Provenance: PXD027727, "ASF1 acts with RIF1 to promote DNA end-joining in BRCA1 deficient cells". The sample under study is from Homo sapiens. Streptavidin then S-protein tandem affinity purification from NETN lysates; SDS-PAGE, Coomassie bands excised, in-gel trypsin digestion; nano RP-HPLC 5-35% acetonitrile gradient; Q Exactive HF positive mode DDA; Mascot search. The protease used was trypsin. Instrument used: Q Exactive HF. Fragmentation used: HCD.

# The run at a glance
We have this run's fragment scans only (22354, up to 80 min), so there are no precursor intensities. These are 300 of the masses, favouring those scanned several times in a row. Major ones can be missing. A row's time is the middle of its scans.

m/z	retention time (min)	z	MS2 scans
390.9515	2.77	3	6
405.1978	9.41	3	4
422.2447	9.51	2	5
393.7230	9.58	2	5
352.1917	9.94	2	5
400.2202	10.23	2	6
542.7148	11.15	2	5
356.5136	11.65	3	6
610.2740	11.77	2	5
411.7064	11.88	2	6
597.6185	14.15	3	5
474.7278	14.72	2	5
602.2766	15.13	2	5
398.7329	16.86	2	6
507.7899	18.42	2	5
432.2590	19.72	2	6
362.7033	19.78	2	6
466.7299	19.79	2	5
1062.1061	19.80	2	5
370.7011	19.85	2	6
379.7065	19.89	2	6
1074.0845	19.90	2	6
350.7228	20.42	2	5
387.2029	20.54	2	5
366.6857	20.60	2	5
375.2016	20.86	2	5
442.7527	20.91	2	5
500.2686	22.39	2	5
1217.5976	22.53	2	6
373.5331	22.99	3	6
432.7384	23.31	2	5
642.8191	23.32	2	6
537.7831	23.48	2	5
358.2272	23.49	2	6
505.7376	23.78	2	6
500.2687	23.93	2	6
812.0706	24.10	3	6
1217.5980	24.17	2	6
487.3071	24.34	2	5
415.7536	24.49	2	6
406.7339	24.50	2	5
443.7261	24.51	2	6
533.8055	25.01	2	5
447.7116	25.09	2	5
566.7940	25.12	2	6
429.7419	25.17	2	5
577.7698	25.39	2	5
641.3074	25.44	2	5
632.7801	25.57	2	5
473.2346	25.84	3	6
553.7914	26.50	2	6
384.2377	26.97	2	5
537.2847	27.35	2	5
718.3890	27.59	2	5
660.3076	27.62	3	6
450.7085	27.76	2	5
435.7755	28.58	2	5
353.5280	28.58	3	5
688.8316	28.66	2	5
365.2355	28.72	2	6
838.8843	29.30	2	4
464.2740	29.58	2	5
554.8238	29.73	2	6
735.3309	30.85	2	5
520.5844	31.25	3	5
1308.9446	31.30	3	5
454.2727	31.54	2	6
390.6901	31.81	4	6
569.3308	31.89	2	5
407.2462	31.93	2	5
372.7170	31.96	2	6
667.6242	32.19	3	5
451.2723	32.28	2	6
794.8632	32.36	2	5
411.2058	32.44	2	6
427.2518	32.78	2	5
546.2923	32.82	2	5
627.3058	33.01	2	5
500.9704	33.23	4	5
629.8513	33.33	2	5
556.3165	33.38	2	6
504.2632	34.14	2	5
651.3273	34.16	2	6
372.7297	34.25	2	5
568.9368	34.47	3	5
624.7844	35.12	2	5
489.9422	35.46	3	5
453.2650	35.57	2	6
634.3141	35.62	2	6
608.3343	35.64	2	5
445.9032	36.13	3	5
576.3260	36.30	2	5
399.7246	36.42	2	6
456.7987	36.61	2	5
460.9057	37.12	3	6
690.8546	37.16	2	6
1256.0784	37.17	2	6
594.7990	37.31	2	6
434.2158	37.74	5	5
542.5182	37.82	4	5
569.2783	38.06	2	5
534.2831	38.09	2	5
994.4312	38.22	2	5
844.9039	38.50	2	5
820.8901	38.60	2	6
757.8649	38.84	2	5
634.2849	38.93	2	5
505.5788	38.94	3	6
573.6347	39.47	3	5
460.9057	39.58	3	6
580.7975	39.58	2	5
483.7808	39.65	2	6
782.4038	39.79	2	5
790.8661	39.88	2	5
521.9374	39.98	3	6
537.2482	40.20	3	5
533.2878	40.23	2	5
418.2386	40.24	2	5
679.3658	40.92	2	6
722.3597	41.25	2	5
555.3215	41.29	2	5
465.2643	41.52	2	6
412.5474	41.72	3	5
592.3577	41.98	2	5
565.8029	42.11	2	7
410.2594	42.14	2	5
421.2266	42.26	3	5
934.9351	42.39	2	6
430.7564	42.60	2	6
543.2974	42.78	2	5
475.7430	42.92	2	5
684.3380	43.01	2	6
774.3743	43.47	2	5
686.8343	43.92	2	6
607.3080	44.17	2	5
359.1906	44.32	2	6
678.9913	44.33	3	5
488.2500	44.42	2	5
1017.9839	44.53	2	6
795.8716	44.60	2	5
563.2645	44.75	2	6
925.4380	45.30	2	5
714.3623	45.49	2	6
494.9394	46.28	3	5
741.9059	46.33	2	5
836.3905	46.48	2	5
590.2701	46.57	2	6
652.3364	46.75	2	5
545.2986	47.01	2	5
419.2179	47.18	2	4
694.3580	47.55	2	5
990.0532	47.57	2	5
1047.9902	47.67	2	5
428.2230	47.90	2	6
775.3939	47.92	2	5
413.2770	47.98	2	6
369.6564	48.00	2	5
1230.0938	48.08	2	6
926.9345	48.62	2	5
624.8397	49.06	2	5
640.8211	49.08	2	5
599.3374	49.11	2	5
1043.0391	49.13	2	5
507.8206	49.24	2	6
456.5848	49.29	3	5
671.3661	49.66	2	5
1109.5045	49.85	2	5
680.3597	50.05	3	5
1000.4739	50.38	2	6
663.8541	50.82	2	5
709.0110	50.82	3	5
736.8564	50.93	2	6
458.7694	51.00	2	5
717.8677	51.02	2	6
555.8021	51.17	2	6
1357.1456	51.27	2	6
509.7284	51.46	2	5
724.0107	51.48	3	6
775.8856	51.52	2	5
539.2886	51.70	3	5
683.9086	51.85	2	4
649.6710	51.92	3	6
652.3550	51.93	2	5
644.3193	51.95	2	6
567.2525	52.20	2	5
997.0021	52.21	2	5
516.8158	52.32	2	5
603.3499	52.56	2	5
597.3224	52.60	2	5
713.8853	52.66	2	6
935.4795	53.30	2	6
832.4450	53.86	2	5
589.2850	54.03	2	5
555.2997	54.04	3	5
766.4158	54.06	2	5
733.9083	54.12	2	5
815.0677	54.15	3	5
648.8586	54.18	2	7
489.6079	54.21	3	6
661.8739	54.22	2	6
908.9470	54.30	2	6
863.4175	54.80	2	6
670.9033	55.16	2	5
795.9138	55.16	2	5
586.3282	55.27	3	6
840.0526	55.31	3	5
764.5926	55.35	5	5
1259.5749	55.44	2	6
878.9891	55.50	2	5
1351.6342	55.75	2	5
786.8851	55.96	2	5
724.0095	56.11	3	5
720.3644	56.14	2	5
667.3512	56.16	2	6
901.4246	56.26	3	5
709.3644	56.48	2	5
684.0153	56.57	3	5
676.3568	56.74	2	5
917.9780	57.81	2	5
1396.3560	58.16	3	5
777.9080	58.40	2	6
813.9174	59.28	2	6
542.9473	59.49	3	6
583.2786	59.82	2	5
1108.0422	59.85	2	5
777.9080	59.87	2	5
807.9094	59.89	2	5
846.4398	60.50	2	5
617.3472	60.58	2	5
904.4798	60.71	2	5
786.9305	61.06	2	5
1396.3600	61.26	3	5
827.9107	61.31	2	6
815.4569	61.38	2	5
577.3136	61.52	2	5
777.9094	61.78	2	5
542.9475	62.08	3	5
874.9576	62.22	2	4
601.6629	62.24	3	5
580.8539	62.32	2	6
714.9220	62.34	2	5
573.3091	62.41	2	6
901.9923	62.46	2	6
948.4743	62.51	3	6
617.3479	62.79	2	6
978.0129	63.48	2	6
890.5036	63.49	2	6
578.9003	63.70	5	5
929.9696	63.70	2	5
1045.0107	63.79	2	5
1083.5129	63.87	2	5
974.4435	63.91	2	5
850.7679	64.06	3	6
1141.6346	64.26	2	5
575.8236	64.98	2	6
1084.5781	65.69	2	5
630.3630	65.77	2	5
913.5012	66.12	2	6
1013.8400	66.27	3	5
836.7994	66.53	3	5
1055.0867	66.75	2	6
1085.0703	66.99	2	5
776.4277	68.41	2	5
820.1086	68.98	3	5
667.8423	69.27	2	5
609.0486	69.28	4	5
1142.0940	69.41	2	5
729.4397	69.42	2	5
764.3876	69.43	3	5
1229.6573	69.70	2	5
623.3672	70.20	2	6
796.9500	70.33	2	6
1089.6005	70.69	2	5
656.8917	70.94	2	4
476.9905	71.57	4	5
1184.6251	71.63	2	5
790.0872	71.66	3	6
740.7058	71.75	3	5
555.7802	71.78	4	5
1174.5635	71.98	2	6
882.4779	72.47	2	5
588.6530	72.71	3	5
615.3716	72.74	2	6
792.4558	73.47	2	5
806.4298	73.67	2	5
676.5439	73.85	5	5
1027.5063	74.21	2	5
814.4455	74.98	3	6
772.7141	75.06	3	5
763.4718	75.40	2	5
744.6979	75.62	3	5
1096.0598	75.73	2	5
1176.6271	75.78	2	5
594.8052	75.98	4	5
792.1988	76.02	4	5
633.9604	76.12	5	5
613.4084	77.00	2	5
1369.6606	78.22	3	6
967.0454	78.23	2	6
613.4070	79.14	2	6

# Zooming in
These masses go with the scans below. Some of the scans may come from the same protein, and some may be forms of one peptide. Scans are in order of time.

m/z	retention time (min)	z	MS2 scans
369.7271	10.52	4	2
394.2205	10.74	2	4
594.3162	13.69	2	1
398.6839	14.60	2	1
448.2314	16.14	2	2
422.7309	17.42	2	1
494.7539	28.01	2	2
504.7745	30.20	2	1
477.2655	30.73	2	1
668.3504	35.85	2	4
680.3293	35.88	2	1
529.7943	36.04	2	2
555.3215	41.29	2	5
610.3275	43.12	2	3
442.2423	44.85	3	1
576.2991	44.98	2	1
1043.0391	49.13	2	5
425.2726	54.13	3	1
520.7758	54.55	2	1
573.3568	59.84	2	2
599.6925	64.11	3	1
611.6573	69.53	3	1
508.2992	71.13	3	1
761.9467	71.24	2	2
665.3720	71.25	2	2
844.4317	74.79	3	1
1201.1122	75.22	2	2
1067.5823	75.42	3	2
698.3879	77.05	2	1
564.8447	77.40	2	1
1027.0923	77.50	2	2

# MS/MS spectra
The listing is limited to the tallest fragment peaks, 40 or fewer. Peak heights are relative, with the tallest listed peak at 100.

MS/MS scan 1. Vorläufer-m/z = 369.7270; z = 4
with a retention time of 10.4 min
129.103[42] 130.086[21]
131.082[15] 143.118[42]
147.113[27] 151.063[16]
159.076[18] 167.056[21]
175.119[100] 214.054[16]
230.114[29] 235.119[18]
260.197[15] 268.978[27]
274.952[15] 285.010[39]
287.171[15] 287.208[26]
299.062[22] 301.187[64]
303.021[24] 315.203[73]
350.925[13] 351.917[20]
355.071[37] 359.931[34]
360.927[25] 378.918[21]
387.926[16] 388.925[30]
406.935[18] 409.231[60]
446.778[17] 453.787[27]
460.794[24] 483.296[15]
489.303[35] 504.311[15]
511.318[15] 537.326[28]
Labelled peaks: 175.119 = y1 | 409.231 = y3 | 537.326 = y4 | 460.794 = y8++ | 511.318 = y9++ | 287.171 = b3 | 230.114 = int ATG
Proposed sequence: KSAPATGGVK(me3)KPHR
Conf.: 35%
Alternatives: none found

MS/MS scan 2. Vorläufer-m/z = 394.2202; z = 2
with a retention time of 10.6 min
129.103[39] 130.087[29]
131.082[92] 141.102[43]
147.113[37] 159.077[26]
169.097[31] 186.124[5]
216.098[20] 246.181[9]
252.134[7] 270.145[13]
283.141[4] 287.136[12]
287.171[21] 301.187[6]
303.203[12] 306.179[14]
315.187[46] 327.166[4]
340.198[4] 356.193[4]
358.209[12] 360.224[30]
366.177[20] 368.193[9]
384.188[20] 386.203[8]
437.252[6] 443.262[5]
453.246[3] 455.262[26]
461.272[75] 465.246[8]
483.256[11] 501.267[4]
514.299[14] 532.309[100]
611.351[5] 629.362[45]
Labelled peaks: 147.113 = y1 | 246.181 = y2 | 303.203 = y3 | 360.224 = y4 | 461.272 = y5 | 532.309 = y6 | 629.362 = y7 | 315.187 = y7++ | 159.077 = b2 | 327.166 = b4 | 129.103 = y1-H2O | 130.087 = y1-NH3 | 443.262 = y5-H2O | 514.299 = y6-H2O | 611.351 = y7-H2O | 306.179 = y7-H2O++ | 131.082 = a2 | 141.102 = int AP-CO | 169.097 = int AP | 216.098 = int TGG | 252.134 = int PAT-H2O | 270.145 = int PAT | 287.136 = int ATGG | 384.188 = int PATGG | 483.256 = int PATGGV
Proposed sequence: SAPATGGVK
Conf.: 99%
Alternatives: none found

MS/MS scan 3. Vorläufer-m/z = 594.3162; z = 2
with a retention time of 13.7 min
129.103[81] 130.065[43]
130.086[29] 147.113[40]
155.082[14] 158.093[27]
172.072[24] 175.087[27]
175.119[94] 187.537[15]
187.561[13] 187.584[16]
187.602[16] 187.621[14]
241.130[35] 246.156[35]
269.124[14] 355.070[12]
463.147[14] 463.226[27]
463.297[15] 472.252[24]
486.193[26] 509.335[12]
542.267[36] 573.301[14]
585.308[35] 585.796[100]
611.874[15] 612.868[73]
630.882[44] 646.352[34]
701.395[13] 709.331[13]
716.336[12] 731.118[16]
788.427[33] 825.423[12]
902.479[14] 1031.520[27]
Labelled peaks: 175.119 = y1 | 646.352 = y6 | 902.479 = y8 | 1031.520 = y9 | 542.267 = b4 | 825.423 = b7 | 158.093 = y1-NH3 | 269.124 = b2-NH3 | 709.331 = b6-NH3 | 585.308 = parent-H2O++ | 585.796 = parent-NH3++
Proposed sequence: REQQPSVTSR
Conf.: 90%
Alternatives: none found

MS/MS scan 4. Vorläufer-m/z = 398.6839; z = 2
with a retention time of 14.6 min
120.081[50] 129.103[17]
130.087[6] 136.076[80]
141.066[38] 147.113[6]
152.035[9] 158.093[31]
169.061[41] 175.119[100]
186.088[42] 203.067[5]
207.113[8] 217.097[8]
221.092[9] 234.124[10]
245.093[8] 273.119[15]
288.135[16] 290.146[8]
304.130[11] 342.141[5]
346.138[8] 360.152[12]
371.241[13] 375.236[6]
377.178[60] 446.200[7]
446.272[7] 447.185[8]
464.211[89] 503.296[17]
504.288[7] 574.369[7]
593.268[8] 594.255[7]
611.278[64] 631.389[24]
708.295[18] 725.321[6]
Labelled peaks: 175.119 = y1 | 290.146 = y2 | 377.178 = y3 | 464.211 = y4 | 611.278 = y5 | 725.321 = y6 | 186.088 = b2 | 273.119 = y2-NH3 | 360.152 = y3-NH3 | 446.200 = y4-H2O | 447.185 = y4-NH3 | 593.268 = y5-H2O | 594.255 = y5-NH3 | 708.295 = y6-NH3 | 169.061 = b2-NH3 | 158.093 = a2 | 203.067 = int SD | 120.081 = immonium F
Proposed sequence: ANFSSDR
Conf.: 99%
Alternatives: none found

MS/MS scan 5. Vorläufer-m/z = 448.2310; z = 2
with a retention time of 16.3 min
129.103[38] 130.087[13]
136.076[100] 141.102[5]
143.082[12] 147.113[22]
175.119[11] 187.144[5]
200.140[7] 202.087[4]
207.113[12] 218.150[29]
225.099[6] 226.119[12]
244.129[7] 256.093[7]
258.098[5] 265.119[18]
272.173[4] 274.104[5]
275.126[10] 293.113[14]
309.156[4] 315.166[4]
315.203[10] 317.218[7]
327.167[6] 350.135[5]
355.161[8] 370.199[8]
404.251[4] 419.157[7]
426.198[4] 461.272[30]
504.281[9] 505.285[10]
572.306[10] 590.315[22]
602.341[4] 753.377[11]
Labelled peaks: 147.113 = y1 | 218.150 = y2 | 317.218 = y3 | 404.251 = y4 | 461.272 = y5 | 590.315 = y6 | 753.377 = y7 | 143.082 = b2 | 129.103 = y1-H2O | 130.087 = y1-NH3 | 200.140 = y2-H2O | 572.306 = y6-H2O | 226.119 = int GSV-H2O | 244.129 = int GSV | 256.093 = int EGS-H2O | 265.119 = int YE-CO | 274.104 = int EGS | 293.113 = int YE | 315.166 = int GSVA | 350.135 = int YEG | 136.076 = immonium Y
Proposed sequence: AAYEGSVAK
Conf.: 99%
Alternatives: none found

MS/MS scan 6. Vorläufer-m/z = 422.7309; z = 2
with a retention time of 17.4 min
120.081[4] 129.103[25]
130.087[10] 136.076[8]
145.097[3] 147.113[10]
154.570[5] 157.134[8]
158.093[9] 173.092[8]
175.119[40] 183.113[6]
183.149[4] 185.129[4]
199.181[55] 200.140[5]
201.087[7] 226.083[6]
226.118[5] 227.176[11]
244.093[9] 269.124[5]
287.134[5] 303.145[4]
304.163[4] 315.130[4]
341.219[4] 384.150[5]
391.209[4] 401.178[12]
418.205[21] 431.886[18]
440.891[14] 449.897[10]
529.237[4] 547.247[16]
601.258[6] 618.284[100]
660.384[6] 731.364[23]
Labelled peaks: 175.119 = y1 | 304.163 = y2 | 418.205 = y3 | 547.247 = y4 | 618.284 = y5 | 731.364 = y6 | 227.176 = b2 | 158.093 = y1-NH3 | 287.134 = y2-NH3 | 401.178 = y3-NH3 | 529.237 = y4-H2O | 601.258 = y5-NH3 | 199.181 = a2 | 157.134 = int LA-CO | 173.092 = int AE-CO | 185.129 = int LA | 201.087 = int AE | 226.083 = int EN-H2O | 244.093 = int EN | 315.130 = int AEN
Proposed sequence: LLAENER
Conf.: 98%
Alternatives: none found

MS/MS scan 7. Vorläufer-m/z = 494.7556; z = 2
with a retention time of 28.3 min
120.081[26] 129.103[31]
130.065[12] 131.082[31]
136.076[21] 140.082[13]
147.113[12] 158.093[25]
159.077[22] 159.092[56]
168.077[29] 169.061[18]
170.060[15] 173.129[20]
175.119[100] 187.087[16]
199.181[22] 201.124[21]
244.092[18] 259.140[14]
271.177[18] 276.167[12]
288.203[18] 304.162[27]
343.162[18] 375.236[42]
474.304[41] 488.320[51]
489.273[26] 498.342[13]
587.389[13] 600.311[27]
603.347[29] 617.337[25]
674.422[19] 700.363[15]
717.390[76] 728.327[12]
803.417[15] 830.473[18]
Labelled peaks: 175.119 = y1 | 288.203 = y2 | 375.236 = y3 | 489.273 = y4 | 617.337 = y5 | 803.417 = y6 | 271.177 = y2-NH3 | 600.311 = y5-NH3 | 168.077 = b2-H2O | 169.061 = b2-NH3 | 158.093 = a2 | 159.092 = immonium W
Proposed sequence: QGWQNSIR
Conf.: 99%
Alternatives: none found
Likely interfering peptide: SAINEVVTR (2+, m/z 494.78): 159.077 = b2 | 276.167 = y2 | 474.304 = y4 | 603.347 = y5 | 717.390 = y6 | 830.473 = y7

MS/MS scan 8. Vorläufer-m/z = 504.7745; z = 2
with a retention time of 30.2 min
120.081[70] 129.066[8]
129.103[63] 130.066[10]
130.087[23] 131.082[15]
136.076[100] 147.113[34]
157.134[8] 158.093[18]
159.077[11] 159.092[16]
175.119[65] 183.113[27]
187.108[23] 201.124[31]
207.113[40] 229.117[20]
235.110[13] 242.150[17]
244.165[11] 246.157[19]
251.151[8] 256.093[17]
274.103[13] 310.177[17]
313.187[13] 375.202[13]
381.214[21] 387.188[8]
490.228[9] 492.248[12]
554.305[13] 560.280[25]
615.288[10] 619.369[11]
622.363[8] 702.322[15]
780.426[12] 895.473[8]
Labelled peaks: 147.113 = y1 | 310.177 = y2 | 381.214 = y3 | 622.363 = y5 | 780.426 = y7 | 229.117 = b2 | 387.188 = b4 | 129.103 = y1-H2O | 130.087 = y1-NH3 | 492.248 = y4-NH3 | 201.124 = a2 | 256.093 = int DSA-H2O | 274.103 = int DSA | 313.187 = int ALQ | 136.076 = immonium Y
Proposed sequence: IDSALQAYK
Conf.: 99%
Alternatives: none found

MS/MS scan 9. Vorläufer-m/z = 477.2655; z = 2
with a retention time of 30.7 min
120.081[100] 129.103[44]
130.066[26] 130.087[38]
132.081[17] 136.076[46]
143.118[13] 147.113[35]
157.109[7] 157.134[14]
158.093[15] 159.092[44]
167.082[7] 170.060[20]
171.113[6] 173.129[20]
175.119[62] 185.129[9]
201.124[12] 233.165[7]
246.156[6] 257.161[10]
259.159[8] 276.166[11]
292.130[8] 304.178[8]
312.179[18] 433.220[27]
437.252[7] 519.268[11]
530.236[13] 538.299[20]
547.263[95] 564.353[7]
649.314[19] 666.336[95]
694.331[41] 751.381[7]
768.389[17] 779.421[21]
Labelled peaks: 147.113 = y1 | 304.178 = b2 | 433.220 = b3 | 547.263 = b4 | 694.331 = b5 | 129.103 = y1-H2O | 130.087 = y1-NH3 | 530.236 = b4-NH3 | 519.268 = a4 | 666.336 = a5 | 120.081 = immonium F
Proposed sequence: RFENFIK
Conf.: 99%
Alternatives: none found

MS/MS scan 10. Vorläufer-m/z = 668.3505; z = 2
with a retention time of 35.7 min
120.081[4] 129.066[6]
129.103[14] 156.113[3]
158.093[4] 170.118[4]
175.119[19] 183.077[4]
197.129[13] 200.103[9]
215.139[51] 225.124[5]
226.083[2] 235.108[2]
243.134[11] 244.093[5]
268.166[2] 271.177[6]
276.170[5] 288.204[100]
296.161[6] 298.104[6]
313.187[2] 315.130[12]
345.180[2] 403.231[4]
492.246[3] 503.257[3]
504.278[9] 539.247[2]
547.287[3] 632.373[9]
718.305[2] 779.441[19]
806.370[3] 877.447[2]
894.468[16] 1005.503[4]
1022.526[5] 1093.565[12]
Labelled peaks: 175.119 = y1 | 288.204 = y2 | 403.231 = y3 | 504.278 = y4 | 632.373 = y5 | 779.441 = y6 | 894.468 = y7 | 1022.526 = y8 | 1093.565 = y9 | 547.287 = y9++ | 243.134 = b2 | 158.093 = y1-NH3 | 271.177 = y2-NH3 | 877.447 = y7-NH3 | 1005.503 = y8-NH3 | 503.257 = y8-NH3++ | 225.124 = b2-H2O | 296.161 = b3-H2O | 539.247 = b5-H2O | 215.139 = a2 | 200.103 = int AQ | 244.093 = int QD | 276.170 = int FK | 313.187 = int IAQ | 315.130 = int AQD | 345.180 = int KTD | 492.246 = int DFKT | 120.081 = immonium F
Proposed sequence: EIAQDFKTDLR
Conf.: 99%
Alternatives: none found

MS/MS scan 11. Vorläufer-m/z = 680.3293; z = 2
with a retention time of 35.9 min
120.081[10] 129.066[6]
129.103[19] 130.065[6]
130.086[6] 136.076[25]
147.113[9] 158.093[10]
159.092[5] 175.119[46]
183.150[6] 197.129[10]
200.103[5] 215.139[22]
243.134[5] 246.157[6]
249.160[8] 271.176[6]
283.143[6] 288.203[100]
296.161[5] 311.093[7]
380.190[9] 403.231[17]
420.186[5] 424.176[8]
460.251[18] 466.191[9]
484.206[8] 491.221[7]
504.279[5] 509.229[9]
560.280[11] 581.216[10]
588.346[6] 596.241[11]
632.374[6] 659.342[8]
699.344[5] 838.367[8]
Against scan 10, this peptide measures about 23.96 Da heavier. Shared peaks include scan 10's y1, y2, y3, y4 and y5.
Labelled peaks: 175.119 = y1 | 288.203 = y2 | 403.231 = y3 | 504.279 = y4 | 632.374 = y5 | 466.191 = b4 | 581.216 = b5 | 158.093 = y1-NH3 | 271.176 = y2-NH3 | 838.367 = b7-H2O | 200.103 = int AQ | 120.081 = immonium F
Proposed sequence: EIAQDFKTDLR, carrying an aluminium ion in place of three protons (+23.958 Da) at an undetermined site
Conf.: 90%
Alternatives: none found

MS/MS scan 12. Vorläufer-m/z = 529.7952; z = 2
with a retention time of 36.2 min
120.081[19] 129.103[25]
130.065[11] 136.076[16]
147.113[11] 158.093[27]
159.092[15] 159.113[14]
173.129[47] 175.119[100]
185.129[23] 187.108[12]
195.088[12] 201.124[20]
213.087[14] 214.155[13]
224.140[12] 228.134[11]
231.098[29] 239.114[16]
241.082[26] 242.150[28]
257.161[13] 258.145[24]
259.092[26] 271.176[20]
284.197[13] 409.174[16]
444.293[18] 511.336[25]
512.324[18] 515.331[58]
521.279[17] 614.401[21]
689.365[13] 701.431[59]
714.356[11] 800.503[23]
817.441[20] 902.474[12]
Labelled peaks: 175.119 = y1 | 444.293 = y4 | 515.331 = y5 | 614.401 = y6 | 701.431 = y7 | 800.503 = y8 | 259.092 = b2 | 158.093 = y1-NH3 | 257.161 = y2-NH3 | 241.082 = b2-H2O | 231.098 = a2 | 521.279 = parent-NH3++ | 159.113 = int VS-CO | 187.108 = int VS | 242.150 = int VAA | 258.145 = int SVA
Proposed sequence: EEVSVAAVVR
Conf.: 99%
Alternatives: none found

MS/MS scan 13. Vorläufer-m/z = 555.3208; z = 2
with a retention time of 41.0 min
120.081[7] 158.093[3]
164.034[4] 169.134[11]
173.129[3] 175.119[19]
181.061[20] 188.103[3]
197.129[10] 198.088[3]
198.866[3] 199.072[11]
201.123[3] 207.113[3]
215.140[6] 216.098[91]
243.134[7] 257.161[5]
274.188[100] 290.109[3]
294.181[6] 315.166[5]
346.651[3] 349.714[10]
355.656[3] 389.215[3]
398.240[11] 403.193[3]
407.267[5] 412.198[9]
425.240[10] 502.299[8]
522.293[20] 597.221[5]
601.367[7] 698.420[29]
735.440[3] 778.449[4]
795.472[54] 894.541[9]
Labelled peaks: 175.119 = y1 | 274.188 = y2 | 389.215 = y3 | 502.299 = y4 | 601.367 = y5 | 698.420 = y6 | 349.714 = y6++ | 795.472 = y7 | 398.240 = y7++ | 894.541 = y8 | 216.098 = b2 | 315.166 = b3 | 158.093 = y1-NH3 | 257.161 = y2-NH3 | 778.449 = y7-NH3 | 198.088 = b2-H2O | 199.072 = b2-NH3 | 188.103 = a2 | 169.134 = int VP-CO | 197.129 = int VP | 294.181 = int VPP | 407.267 = int PPVL | 425.240 = int PVLD | 522.293 = int PPVLD
Proposed sequence: SQVPPVLDVR
Conf.: 99%
Alternatives: none found

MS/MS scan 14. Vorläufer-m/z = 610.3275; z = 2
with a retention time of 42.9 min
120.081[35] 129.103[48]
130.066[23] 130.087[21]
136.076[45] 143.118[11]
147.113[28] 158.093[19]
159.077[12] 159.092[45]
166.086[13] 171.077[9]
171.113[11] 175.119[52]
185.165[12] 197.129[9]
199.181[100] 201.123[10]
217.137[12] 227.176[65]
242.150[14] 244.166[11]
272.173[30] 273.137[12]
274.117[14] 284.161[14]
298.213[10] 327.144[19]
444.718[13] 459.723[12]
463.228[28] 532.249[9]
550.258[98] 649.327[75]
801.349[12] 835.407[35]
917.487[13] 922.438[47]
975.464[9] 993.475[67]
Labelled peaks: 175.119 = y1 | 463.228 = y5 | 550.258 = y6 | 649.327 = y7 | 835.407 = y8 | 922.438 = y9 | 993.475 = y10 | 227.176 = b2 | 298.213 = b3 | 158.093 = y1-NH3 | 532.249 = y6-H2O | 975.464 = y10-H2O | 199.181 = a2 | 159.077 = int AS | 274.117 = int SW | 159.092 = immonium W
Proposed sequence: LLASWVSGSSGR
Conf.: 99%
Alternatives: none found

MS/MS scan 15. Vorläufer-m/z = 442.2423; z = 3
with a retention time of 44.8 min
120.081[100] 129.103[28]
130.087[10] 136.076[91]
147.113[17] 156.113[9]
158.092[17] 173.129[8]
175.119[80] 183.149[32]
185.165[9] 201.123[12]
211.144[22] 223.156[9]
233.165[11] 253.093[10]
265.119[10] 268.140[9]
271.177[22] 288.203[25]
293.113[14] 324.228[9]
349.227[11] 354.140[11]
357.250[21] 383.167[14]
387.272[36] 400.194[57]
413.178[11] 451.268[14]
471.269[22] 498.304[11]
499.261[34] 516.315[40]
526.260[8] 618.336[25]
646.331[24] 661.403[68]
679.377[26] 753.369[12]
Labelled peaks: 175.119 = y1 | 288.203 = y2 | 387.272 = y3 | 516.315 = y4 | 679.377 = y5 | 400.194 = b3 | 499.261 = b4 | 646.331 = b5 | 158.092 = y1-NH3 | 271.177 = y2-NH3 | 498.304 = y4-H2O | 268.140 = b2-NH3 | 383.167 = b3-NH3 | 471.269 = a4 | 618.336 = a5 | 265.119 = int YE-CO | 293.113 = int YE | 120.081 = immonium F | 136.076 = immonium Y
Proposed sequence: QRDVFYEVLR
Conf.: 90%
Alternatives: none found

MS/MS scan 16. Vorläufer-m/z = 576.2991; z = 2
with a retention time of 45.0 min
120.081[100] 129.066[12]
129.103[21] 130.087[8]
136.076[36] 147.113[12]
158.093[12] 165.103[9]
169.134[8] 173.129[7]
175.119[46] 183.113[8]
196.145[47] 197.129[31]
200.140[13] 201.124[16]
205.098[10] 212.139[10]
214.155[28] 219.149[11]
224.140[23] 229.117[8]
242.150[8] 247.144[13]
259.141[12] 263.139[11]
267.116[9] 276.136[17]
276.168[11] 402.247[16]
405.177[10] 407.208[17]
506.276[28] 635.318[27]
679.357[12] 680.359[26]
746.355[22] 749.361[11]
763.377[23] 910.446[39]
Labelled peaks: 175.119 = y1 | 276.168 = y2 | 407.208 = y3 | 506.276 = y4 | 635.318 = y5 | 763.377 = y6 | 910.446 = y7 | 242.150 = b2 | 158.093 = y1-NH3 | 259.141 = y2-NH3 | 746.355 = y6-NH3 | 224.140 = b2-H2O | 214.155 = a2 | 201.124 = int EV-CO | 229.117 = int EV | 276.136 = int FQ | 405.177 = int FQE | 120.081 = immonium F
Proposed sequence: QLFQEVMTR
Conf.: 99%
Alternatives: none found

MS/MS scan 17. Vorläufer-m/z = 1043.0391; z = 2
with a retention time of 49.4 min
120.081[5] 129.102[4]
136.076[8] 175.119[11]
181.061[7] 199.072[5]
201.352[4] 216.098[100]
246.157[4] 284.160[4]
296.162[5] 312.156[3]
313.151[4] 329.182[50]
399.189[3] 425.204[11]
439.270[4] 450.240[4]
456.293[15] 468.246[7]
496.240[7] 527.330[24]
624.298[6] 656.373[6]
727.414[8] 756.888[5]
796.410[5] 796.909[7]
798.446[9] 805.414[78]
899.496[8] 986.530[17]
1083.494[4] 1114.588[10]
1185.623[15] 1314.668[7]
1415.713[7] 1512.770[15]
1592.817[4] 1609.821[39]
Labelled peaks: 175.119 = y1 | 246.157 = y2 | 456.293 = y4 | 527.330 = y5 | 656.373 = y6 | 727.414 = y7 | 798.446 = y8 | 899.496 = y9 | 986.530 = y10 | 1114.588 = y11 | 1185.623 = y12 | 1314.668 = y13 | 1415.713 = y14 | 1512.770 = y15 | 756.888 = y15++ | 1609.821 = y16 | 805.414 = y16++ | 216.098 = b2 | 329.182 = b3 | 439.270 = y4-NH3 | 796.410 = y16-H2O++ | 199.072 = b2-NH3 | 312.156 = b3-NH3 | 296.162 = int PPT | 399.189 = int PTEA | 425.204 = int PPTE | 496.240 = int PPTEA | 624.298 = int PPTEAQ | 120.081 = immonium F | 796.909 = y16-H2O++ 13C
Proposed sequence: SQLFPPTEAQSTAAEAPLAR
Conf.: 99%
Alternatives: none found

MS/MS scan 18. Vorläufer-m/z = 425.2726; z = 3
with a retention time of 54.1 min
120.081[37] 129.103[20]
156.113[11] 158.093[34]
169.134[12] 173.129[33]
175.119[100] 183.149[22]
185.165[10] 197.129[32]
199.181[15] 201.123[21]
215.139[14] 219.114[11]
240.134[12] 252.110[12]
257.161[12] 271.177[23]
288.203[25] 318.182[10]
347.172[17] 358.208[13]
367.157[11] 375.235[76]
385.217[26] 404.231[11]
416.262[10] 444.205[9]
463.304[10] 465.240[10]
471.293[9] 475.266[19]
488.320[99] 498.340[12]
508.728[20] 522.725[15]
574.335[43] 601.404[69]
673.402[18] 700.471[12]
Labelled peaks: 175.119 = y1 | 288.203 = y2 | 375.235 = y3 | 488.320 = y4 | 601.404 = y5 | 700.471 = y6 | 257.161 = b2 | 404.231 = b3 | 475.266 = b4 | 574.335 = b5 | 673.402 = b6 | 158.093 = y1-NH3 | 271.177 = y2-NH3 | 358.208 = y3-NH3 | 471.293 = y4-NH3 | 240.134 = b2-NH3 | 173.129 = int LS-CO | 201.123 = int LS | 219.114 = int FA | 318.182 = int FAV | 347.172 = int QFA | 120.081 = immonium F
Proposed sequence: KQFAVVLLSLR
Conf.: 99%
Alternatives: none found

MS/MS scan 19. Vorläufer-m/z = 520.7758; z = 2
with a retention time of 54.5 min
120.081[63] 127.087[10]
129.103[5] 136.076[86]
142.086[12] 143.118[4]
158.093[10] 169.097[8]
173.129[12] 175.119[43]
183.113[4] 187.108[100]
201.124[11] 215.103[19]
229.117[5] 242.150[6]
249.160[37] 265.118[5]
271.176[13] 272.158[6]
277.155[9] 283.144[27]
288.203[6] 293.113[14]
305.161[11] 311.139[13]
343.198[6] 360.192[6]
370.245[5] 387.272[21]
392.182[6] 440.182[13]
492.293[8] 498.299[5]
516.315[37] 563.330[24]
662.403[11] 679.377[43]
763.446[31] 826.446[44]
Compared with scan 15, the neutral mass is about 284.17 Da lighter. The peaks in common include that scan's y1, y2, y3, y4 and y5.
Labelled peaks: 175.119 = y1 | 288.203 = y2 | 387.272 = y3 | 516.315 = y4 | 679.377 = y5 | 826.446 = y6 | 215.103 = b2 | 158.093 = y1-NH3 | 271.176 = y2-NH3 | 370.245 = y3-NH3 | 498.299 = y4-H2O | 187.108 = a2 | 201.124 = int EV-CO | 229.117 = int EV | 265.118 = int YE-CO | 283.144 = int FY-CO | 293.113 = int YE | 311.139 = int FY | 392.182 = int YEV | 440.182 = int FYE | 120.081 = immonium F | 136.076 = immonium Y
Proposed sequence: DVFYEVLR
Conf.: 99%
Alternatives: none found
Likely interfering peptide: YLTVAAVFR (2+, m/z 520.30): 277.155 = b2 | 492.293 = y4 | 563.330 = y5 | 662.403 = y6 | 763.446 = y7

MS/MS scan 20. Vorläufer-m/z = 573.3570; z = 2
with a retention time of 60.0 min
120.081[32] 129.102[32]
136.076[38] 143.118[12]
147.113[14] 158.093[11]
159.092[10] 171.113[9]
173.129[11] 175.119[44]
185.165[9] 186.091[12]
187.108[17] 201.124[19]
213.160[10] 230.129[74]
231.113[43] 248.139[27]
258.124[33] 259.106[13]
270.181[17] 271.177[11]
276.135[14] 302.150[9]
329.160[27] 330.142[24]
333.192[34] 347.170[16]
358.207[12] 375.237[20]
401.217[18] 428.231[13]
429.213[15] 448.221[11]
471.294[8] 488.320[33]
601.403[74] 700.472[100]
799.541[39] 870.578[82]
Against scan 18, the neutral mass is about 128.10 Da lighter. Shared peaks include scan 18's y1, y3, y4, y5 and y6. Moved by the same mass: scan 18's b3 to 276.135 (b2 here), b4 to 347.170 (b3 here).
Labelled peaks: 175.119 = y1 | 375.237 = y3 | 488.320 = y4 | 601.403 = y5 | 700.472 = y6 | 799.541 = y7 | 870.578 = y8 | 276.135 = b2 | 347.170 = b3 | 158.093 = y1-NH3 | 271.177 = y2-NH3 | 358.207 = y3-NH3 | 471.294 = y4-NH3 | 258.124 = b2-H2O | 259.106 = b2-NH3 | 329.160 = b3-H2O | 330.142 = b3-NH3 | 428.231 = b4-H2O | 429.213 = b4-NH3 | 248.139 = a2 | 143.118 = int AV-CO | 171.113 = int AV | 173.129 = int LS-CO | 185.165 = int VL-CO | 201.124 = int LS | 213.160 = int VL | 270.181 = int AVV | 120.081 = immonium F
Proposed sequence: QFAVVLLSLR
Conf.: 99%
Alternatives: none found

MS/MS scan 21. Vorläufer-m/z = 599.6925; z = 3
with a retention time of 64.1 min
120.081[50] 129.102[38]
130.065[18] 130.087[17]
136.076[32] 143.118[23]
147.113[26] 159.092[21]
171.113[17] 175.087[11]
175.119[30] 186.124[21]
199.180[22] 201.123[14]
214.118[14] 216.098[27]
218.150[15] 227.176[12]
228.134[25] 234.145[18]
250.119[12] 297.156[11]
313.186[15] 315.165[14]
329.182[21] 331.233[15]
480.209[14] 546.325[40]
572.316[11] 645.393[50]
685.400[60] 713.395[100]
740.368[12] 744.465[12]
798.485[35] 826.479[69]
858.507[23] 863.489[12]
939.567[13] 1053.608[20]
Labelled peaks: 147.113 = y1 | 218.150 = y2 | 331.233 = y3 | 546.325 = y5 | 645.393 = y6 | 744.465 = y7 | 858.507 = y8 | 713.395 = b6 | 826.479 = b7 | 939.567 = b8 | 1053.608 = b9 | 129.102 = y1-H2O | 130.087 = y1-NH3 | 201.123 = y2-NH3 | 120.081 = b2-NH3++ | 685.400 = a6 | 798.485 = a7 | 186.124 = int NV-CO | 199.180 = int LL-CO | 214.118 = int NV | 216.098 = int SQ | 227.176 = int LL | 228.134 = int LN | 297.156 = int VSQ-H2O | 313.186 = int NVV | 315.165 = int VSQ | 329.182 = int SQL
Proposed sequence: VRESQLLLNVVSQLAK
Conf.: 99%
Alternatives: none found

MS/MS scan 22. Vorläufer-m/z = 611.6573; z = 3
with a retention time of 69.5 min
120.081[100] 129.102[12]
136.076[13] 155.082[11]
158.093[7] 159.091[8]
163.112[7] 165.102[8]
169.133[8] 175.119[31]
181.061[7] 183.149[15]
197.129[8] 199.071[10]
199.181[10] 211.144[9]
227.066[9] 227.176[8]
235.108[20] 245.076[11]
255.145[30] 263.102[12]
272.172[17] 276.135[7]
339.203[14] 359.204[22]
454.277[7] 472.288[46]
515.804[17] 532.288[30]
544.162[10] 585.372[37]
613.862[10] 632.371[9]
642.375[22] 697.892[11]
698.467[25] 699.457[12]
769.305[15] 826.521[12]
Labelled peaks: 175.119 = y1 | 272.172 = y2 | 359.204 = y3 | 472.288 = y4 | 585.372 = y5 | 826.521 = y7 | 544.162 = b4 | 158.093 = y1-NH3 | 255.145 = y2-NH3 | 454.277 = y4-H2O | 155.082 = int GP | 169.133 = int PV-CO | 183.149 = int PL-CO | 197.129 = int PV | 199.181 = int LL-CO | 211.144 = int PL | 227.176 = int LL | 235.108 = int DF-CO | 263.102 = int DF | 276.135 = int FQ | 339.203 = int PLQ | 120.081 = immonium F
Proposed sequence: EDFQGPVPLQLLLSPR + an aluminium ion in place of three protons (+23.958 Da) (site open)
Conf.: 90%
Alternatives: none found

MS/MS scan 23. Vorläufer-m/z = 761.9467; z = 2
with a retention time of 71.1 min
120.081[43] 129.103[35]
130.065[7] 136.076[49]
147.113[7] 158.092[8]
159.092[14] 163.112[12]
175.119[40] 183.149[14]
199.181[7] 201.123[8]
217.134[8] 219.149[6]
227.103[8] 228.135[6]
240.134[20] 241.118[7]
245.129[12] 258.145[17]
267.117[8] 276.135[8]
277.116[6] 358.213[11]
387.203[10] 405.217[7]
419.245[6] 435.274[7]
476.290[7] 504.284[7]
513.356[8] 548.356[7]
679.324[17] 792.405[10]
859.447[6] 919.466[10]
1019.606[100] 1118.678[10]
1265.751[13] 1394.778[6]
Labelled peaks: 175.119 = y1 | 435.274 = y3 | 1019.606 = y8 | 1118.678 = y9 | 1265.751 = y10 | 1394.778 = y11 | 258.145 = b2 | 405.217 = b3 | 504.284 = b4 | 158.092 = y1-NH3 | 240.134 = b2-H2O | 241.118 = b2-NH3 | 387.203 = b3-H2O | 476.290 = a4 | 217.134 = int PF-CO | 228.135 = int LN | 245.129 = int PF | 358.213 = int PFL | 120.081 = immonium F
Proposed sequence: KEFVPFLLNFLR
Conf.: 99%
Alternatives: none found

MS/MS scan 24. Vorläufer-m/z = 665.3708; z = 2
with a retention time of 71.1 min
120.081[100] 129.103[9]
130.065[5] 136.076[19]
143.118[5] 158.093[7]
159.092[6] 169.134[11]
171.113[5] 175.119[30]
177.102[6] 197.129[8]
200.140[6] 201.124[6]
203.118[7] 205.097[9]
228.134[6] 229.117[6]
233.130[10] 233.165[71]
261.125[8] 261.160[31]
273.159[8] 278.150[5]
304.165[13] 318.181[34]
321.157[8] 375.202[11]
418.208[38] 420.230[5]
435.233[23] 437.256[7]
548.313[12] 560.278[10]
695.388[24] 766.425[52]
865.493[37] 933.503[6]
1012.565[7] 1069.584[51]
Labelled peaks: 175.119 = y1 | 435.233 = y3 | 695.388 = y5 | 766.425 = y6 | 865.493 = y7 | 1012.565 = y8 | 1069.584 = y9 | 261.160 = b2 | 318.181 = b3 | 158.093 = y1-NH3 | 321.157 = y2-NH3 | 418.208 = y3-NH3 | 375.202 = y6-NH3++ | 233.165 = a2 | 143.118 = int LG-CO | 171.113 = int LG | 177.102 = int GF-CO | 205.097 = int GF | 233.130 = int PY-CO | 261.125 = int PY | 304.165 = int GFV | 120.081 = immonium F | 136.076 = immonium Y
Proposed sequence: FLGFVAFLPYR
Conf.: 99%
Alternatives: none found

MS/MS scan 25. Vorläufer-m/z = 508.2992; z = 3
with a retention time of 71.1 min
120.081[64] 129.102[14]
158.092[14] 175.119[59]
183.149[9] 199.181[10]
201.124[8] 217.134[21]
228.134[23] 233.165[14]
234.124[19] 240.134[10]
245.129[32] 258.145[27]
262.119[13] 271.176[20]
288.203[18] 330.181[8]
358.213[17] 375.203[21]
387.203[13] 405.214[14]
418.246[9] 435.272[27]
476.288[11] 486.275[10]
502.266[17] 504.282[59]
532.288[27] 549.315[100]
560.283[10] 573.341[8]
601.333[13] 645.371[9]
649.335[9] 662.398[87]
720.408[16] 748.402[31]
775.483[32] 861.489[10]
Same neutral mass as scan 23, in a different charge state and at about the same time. Shared peaks include scan 23's b2, b3, b4, y1 and y3.
Labelled peaks: 175.119 = y1 | 288.203 = y2 | 435.272 = y3 | 549.315 = y4 | 662.398 = y5 | 775.483 = y6 | 258.145 = b2 | 405.214 = b3 | 504.282 = b4 | 601.333 = b5 | 748.402 = b6 | 861.489 = b7 | 158.092 = y1-NH3 | 271.176 = y2-NH3 | 418.246 = y3-NH3 | 532.288 = y4-NH3 | 645.371 = y5-NH3 | 240.134 = b2-H2O | 387.203 = b3-H2O | 486.275 = b4-H2O | 476.288 = a4 | 573.341 = a5 | 720.408 = a6 | 217.134 = int PF-CO | 228.134 = int LN | 234.124 = int NF-CO | 245.129 = int PF | 262.119 = int NF | 358.213 = int PFL | 375.203 = int LNF | 120.081 = immonium F
Proposed sequence: KEFVPFLLNFLR
Conf.: 99%
Alternatives: none found

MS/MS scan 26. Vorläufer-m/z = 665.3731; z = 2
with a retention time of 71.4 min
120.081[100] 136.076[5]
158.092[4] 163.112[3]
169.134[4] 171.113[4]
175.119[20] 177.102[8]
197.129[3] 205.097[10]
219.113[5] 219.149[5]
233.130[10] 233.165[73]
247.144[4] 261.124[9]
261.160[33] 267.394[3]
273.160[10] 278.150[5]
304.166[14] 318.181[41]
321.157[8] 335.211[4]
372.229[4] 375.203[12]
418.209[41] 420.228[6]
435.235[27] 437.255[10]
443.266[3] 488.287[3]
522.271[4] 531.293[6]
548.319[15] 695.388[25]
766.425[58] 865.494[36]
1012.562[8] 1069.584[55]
Same precursor as scan 24 and at about the same time. Shared peaks include that scan's b3, y1, y3, y5, y6, y7, y8 and y9.
Labelled peaks: 175.119 = y1 | 435.235 = y3 | 548.319 = y4 | 695.388 = y5 | 766.425 = y6 | 865.494 = y7 | 1012.562 = y8 | 1069.584 = y9 | 261.160 = b2 | 318.181 = b3 | 158.092 = y1-NH3 | 321.157 = y2-NH3 | 418.209 = y3-NH3 | 531.293 = y4-NH3 | 375.203 = y6-NH3++ | 233.165 = a2 | 171.113 = int LG | 177.102 = int GF-CO | 205.097 = int GF | 219.113 = int AF | 219.149 = int FV-CO | 233.130 = int PY-CO | 247.144 = int FV | 261.124 = int PY | 304.166 = int GFV | 120.081 = immonium F | 136.076 = immonium Y
Proposed sequence: FLGFVAFLPYR
Conf.: 99%
Alternatives: none found

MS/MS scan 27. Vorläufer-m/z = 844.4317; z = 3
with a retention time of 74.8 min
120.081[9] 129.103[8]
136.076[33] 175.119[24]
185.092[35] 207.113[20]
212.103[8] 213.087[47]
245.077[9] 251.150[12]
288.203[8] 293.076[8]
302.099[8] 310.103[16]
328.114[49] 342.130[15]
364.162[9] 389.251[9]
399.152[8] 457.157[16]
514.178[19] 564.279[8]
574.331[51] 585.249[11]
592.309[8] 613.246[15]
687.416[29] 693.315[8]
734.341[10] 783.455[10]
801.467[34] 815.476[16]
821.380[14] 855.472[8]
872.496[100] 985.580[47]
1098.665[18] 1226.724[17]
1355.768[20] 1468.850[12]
Labelled peaks: 175.119 = y1 | 288.203 = y2 | 389.251 = y3 | 574.331 = y5 | 687.416 = y6 | 815.476 = y7 | 872.496 = y8 | 985.580 = y9 | 1098.665 = y10 | 1226.724 = y11 | 1355.768 = y12 | 1468.850 = y13 | 213.087 = b2 | 328.114 = b3 | 457.157 = b4 | 514.178 = b5 | 613.246 = b6 | 855.472 = y8-NH3 | 310.103 = b3-H2O | 185.092 = a2 | 585.249 = a6 | 245.077 = int DE | 251.150 = int HL | 302.099 = int DEG | 342.130 = int PDE | 364.162 = int PEH | 399.152 = int PDEG
Proposed sequence: DPDEGVSPEHLEQLLGQLGQTLR
Conf.: 99%
Alternatives: none found

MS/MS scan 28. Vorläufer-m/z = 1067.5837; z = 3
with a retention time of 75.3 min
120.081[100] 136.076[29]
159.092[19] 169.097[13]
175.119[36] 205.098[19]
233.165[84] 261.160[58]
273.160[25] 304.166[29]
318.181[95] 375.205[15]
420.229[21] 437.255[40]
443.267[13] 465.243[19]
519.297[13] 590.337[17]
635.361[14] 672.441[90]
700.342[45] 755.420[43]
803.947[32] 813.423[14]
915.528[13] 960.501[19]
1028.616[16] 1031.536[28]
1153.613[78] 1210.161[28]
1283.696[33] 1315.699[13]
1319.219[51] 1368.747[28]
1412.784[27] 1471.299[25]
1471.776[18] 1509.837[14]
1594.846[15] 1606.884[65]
Relative to scan 26, the neutral mass is about 1871.00 Da heavier. Shared peaks include that scan's b2, b3 and y1.
Labelled peaks: 175.119 = y1 | 672.441 = y6 | 915.528 = y8 | 1028.616 = y9 | 1412.784 = y13 | 1509.837 = y14 | 755.420 = y14++ | 1606.884 = y15 | 803.947 = y15++ | 1153.613 = y21++ | 1210.161 = y22++ | 1283.696 = y23++ | 1319.219 = y24++ | 261.160 = b2 | 318.181 = b3 | 465.243 = b4 | 635.361 = b6 | 1368.747 = b12 | 1594.846 = b14 | 233.165 = a2 | 437.255 = a4 | 205.098 = int GF | 304.166 = int GFV | 375.205 = int GFVA | 700.342 = int PYRGPE | 120.081 = immonium F | 136.076 = immonium Y
Proposed sequence: FLGFVAFLPYRGPEPPPTGELQDSILALR
Conf.: 99%
Alternatives: none found

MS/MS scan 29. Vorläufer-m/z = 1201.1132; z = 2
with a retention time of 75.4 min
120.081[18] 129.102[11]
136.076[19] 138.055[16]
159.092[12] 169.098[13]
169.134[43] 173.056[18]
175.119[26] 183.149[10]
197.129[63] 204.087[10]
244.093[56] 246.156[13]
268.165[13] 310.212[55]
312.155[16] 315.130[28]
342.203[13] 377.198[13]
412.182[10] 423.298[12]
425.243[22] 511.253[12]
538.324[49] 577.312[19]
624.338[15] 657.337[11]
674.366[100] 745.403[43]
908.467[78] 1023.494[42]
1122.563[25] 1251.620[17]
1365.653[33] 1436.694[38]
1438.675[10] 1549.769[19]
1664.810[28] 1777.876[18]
Labelled peaks: -
Proposed sequence: unassigned

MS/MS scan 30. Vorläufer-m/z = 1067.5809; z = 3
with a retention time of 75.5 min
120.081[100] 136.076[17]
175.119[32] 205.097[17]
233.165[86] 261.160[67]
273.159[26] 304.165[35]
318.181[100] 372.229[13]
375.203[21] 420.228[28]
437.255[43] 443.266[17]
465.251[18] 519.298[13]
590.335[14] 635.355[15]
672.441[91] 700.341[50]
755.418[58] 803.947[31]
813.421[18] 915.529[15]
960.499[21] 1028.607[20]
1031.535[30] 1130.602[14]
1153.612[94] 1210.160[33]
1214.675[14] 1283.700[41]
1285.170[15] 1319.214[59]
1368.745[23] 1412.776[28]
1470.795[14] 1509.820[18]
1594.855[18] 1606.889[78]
Same precursor as scan 28 and at about the same time. The peaks in common include that scan's y14, y14++, y15, y15++, y21++, y22++, y23++ and y24++.
Labelled peaks: 175.119 = y1 | 672.441 = y6 | 915.529 = y8 | 1028.607 = y9 | 1214.675 = y11 | 1412.776 = y13 | 1509.820 = y14 | 755.418 = y14++ | 1606.889 = y15 | 803.947 = y15++ | 1153.612 = y21++ | 1210.160 = y22++ | 1283.700 = y23++ | 1319.214 = y24++ | 1470.795 = y27++ | 261.160 = b2 | 318.181 = b3 | 465.251 = b4 | 635.355 = b6 | 1368.745 = b12 | 1594.855 = b14 | 233.165 = a2 | 437.255 = a4 | 205.097 = int GF | 304.165 = int GFV | 375.203 = int GFVA | 700.341 = int PYRGPE | 120.081 = immonium F | 136.076 = immonium Y
Proposed sequence: FLGFVAFLPYRGPEPPPTGELQDSILALR
Conf.: 99%
Alternatives: none found

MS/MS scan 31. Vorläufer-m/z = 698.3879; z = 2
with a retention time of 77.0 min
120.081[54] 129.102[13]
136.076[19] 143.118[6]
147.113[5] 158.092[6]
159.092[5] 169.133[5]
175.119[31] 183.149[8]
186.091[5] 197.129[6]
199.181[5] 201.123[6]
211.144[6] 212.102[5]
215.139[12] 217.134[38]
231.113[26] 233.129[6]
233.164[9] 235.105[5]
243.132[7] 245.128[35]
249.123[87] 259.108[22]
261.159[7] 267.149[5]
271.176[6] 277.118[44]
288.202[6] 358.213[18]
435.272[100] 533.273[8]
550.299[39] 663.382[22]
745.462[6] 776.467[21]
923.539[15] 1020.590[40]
Compared with scan 25, this peptide measures about 127.11 Da lighter. The peaks in common include that scan's y1, y2 and y3.
Labelled peaks: 175.119 = y1 | 288.202 = y2 | 435.272 = y3 | 550.299 = y4 | 663.382 = y5 | 776.467 = y6 | 923.539 = y7 | 1020.590 = y8 | 277.118 = b2 | 158.092 = y1-NH3 | 271.176 = y2-NH3 | 533.273 = y4-NH3 | 259.108 = b2-H2O | 249.123 = a2 | 169.133 = int VP-CO | 197.129 = int VP | 217.134 = int PF-CO | 233.164 = int FL-CO | 245.128 = int PF | 261.159 = int FL | 358.213 = int PFL | 120.081 = immonium F
Proposed sequence: EFVPFLLN(deam)FLR
Conf.: 99%
Alternatives: none found

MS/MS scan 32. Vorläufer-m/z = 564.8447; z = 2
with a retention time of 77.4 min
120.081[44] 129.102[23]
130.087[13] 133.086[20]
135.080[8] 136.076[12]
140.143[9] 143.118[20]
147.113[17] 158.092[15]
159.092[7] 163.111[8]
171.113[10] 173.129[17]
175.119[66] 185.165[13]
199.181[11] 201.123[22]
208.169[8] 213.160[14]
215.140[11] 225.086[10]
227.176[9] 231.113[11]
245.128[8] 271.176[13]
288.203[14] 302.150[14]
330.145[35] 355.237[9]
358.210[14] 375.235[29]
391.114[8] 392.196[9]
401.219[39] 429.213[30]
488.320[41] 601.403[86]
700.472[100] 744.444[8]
Compared with scan 20, the neutral mass is about 17.02 Da lighter. Shared peaks include scan 20's y1, y3, y4, y5 and y6. Shifted by that mass: that scan's b3 to 330.145.
Labelled peaks: 175.119 = y1 | 288.203 = y2 | 375.235 = y3 | 488.320 = y4 | 601.403 = y5 | 700.472 = y6 | 330.145 = b3 | 429.213 = b4 | 158.092 = y1-NH3 | 271.176 = y2-NH3 | 358.210 = y3-NH3 | 231.113 = a2 | 302.150 = a3 | 401.219 = a4 | 143.118 = int AV-CO | 171.113 = int AV | 173.129 = int LS-CO | 185.165 = int VL-CO | 199.181 = int LL-CO | 201.123 = int LS | 213.160 = int VL | 227.176 = int LL | 120.081 = immonium F
Proposed sequence: (pyro)-QFAVVLLSLR
Conf.: 99%
Alternatives: none found

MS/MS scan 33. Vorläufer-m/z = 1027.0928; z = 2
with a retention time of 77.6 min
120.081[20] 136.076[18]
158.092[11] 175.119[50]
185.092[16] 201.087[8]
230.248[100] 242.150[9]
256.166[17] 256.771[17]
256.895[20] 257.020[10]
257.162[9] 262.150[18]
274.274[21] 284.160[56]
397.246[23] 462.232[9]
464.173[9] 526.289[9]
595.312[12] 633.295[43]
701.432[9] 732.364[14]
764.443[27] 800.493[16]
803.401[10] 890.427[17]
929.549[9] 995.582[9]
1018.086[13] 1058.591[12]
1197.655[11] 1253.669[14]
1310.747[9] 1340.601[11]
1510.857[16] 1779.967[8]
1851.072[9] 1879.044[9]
Compared with scan 12, the neutral mass is about 994.60 Da heavier. Recurring here: that scan's y1, y7 and y8. Shifted by that mass: scan 12's b2 to 1253.669 (b11 here).
Labelled peaks: 175.119 = y1 | 701.432 = y7 | 800.493 = y8 | 929.549 = y9 | 1058.591 = y10 | 764.443 = y14++ | 185.092 = b2 | 284.160 = b3 | 397.246 = b4 | 526.289 = b5 | 995.582 = b9 | 1253.669 = b11 | 1779.967 = b17 | 1879.044 = b18 | 158.092 = y1-NH3 | 257.162 = y2-NH3 | 1197.655 = y11-NH3 | 1310.747 = y12-NH3 | 1510.857 = y14-NH3 | 1851.072 = y17-H2O | 595.312 = b6-H2O | 256.166 = a3 | 1018.086 = parent-H2O++ | 242.150 = int VAA
Proposed sequence: (ac)-AAVLESLLREEVSVAAVVR
Conf.: 99%
Alternatives: none found

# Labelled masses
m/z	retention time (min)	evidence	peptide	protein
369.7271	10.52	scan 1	KSAPATGGVK(me3)KPHR (only a guess)	H3C1 (or a close relative), if the peptide is right
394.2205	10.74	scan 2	SAPATGGVK	H3C1 (or a close relative)
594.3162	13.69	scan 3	REQQPSVTSR	DNAJB2
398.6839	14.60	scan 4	ANFSSDR	CDAN1
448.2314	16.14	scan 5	AAYEGSVAK	CDAN1
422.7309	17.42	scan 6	LLAENER	CDAN1 (or a close relative)
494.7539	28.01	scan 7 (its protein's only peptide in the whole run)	QGWQNSIR	FOXC1 (or a close relative) (rests on one peptide)
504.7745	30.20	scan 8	IDSALQAYK	GARRE1
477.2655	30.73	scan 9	RFENFIK	PRORP
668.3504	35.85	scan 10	EIAQDFKTDLR	H3C1 (or a close relative)
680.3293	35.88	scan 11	EIAQDFKTDLR with an aluminium ion in place of three protons (+23.958 Da); the site is not settled	H3C1 (or a close relative)
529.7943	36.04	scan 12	EEVSVAAVVR	CDAN1
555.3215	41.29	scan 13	SQVPPVLDVR	CDAN1
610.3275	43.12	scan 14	LLASWVSGSSGR	CDAN1
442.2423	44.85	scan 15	QRDVFYEVLR	CDAN1
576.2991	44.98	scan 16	QLFQEVMTR	NCOA1
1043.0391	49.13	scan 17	SQLFPPTEAQSTAAEAPLAR	CDAN1
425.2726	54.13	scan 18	KQFAVVLLSLR	CDAN1
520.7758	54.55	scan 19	DVFYEVLR	CDAN1
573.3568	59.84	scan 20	QFAVVLLSLR	CDAN1
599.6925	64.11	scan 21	VRESQLLLNVVSQLAK	PRORP
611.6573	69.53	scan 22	EDFQGPVPLQLLLSPR + an aluminium ion in place of three protons (+23.958 Da) (site open)	CDAN1
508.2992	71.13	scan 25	KEFVPFLLNFLR	CDAN1
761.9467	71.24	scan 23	KEFVPFLLNFLR	CDAN1
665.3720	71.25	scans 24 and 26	FLGFVAFLPYR	CDAN1
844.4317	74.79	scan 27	DPDEGVSPEHLEQLLGQLGQTLR	CDAN1
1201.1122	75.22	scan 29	unknown	-
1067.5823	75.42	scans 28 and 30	FLGFVAFLPYRGPEPPPTGELQDSILALR	CDAN1
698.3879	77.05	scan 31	EFVPFLLN(deam)FLR	CDAN1
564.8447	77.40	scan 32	(pyro)-QFAVVLLSLR	CDAN1
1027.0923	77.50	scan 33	(ac)-AAVLESLLREEVSVAAVVR	CDAN1

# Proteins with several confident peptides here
- Scans 2, 10 and 11: 2 peptides of Histone H3.1 (H3C1, P68431). These scans cover residues 29-37 and 74-84 of its 136 residues. Each could also come from a close relative. Scan 1 may belong here too.
- Scans 4, 5, 6, 12, 13, 14, 15, 17, 18, 19, 20, 22, 23, 24, 25, 26, 27, 28, 30, 31, 32 and 33: 18 peptides of Codanin-1 (CDAN1, Q8IWY9). These scans cover residues 2-20, 47-58, 98-117, 391-397, 411-419, 441-447, 455-464, 624-634, 639-677, 808-819, 1043-1065 and 1123-1138 of its 1227 residues. 1 of the peptides could also come from a close relative.
- Scans 9 and 21: 2 peptides of Mitochondrial ribonuclease P catalytic subunit (PRORP, O15091). These scans cover residues 393-399 and 420-435 of its 583 residues.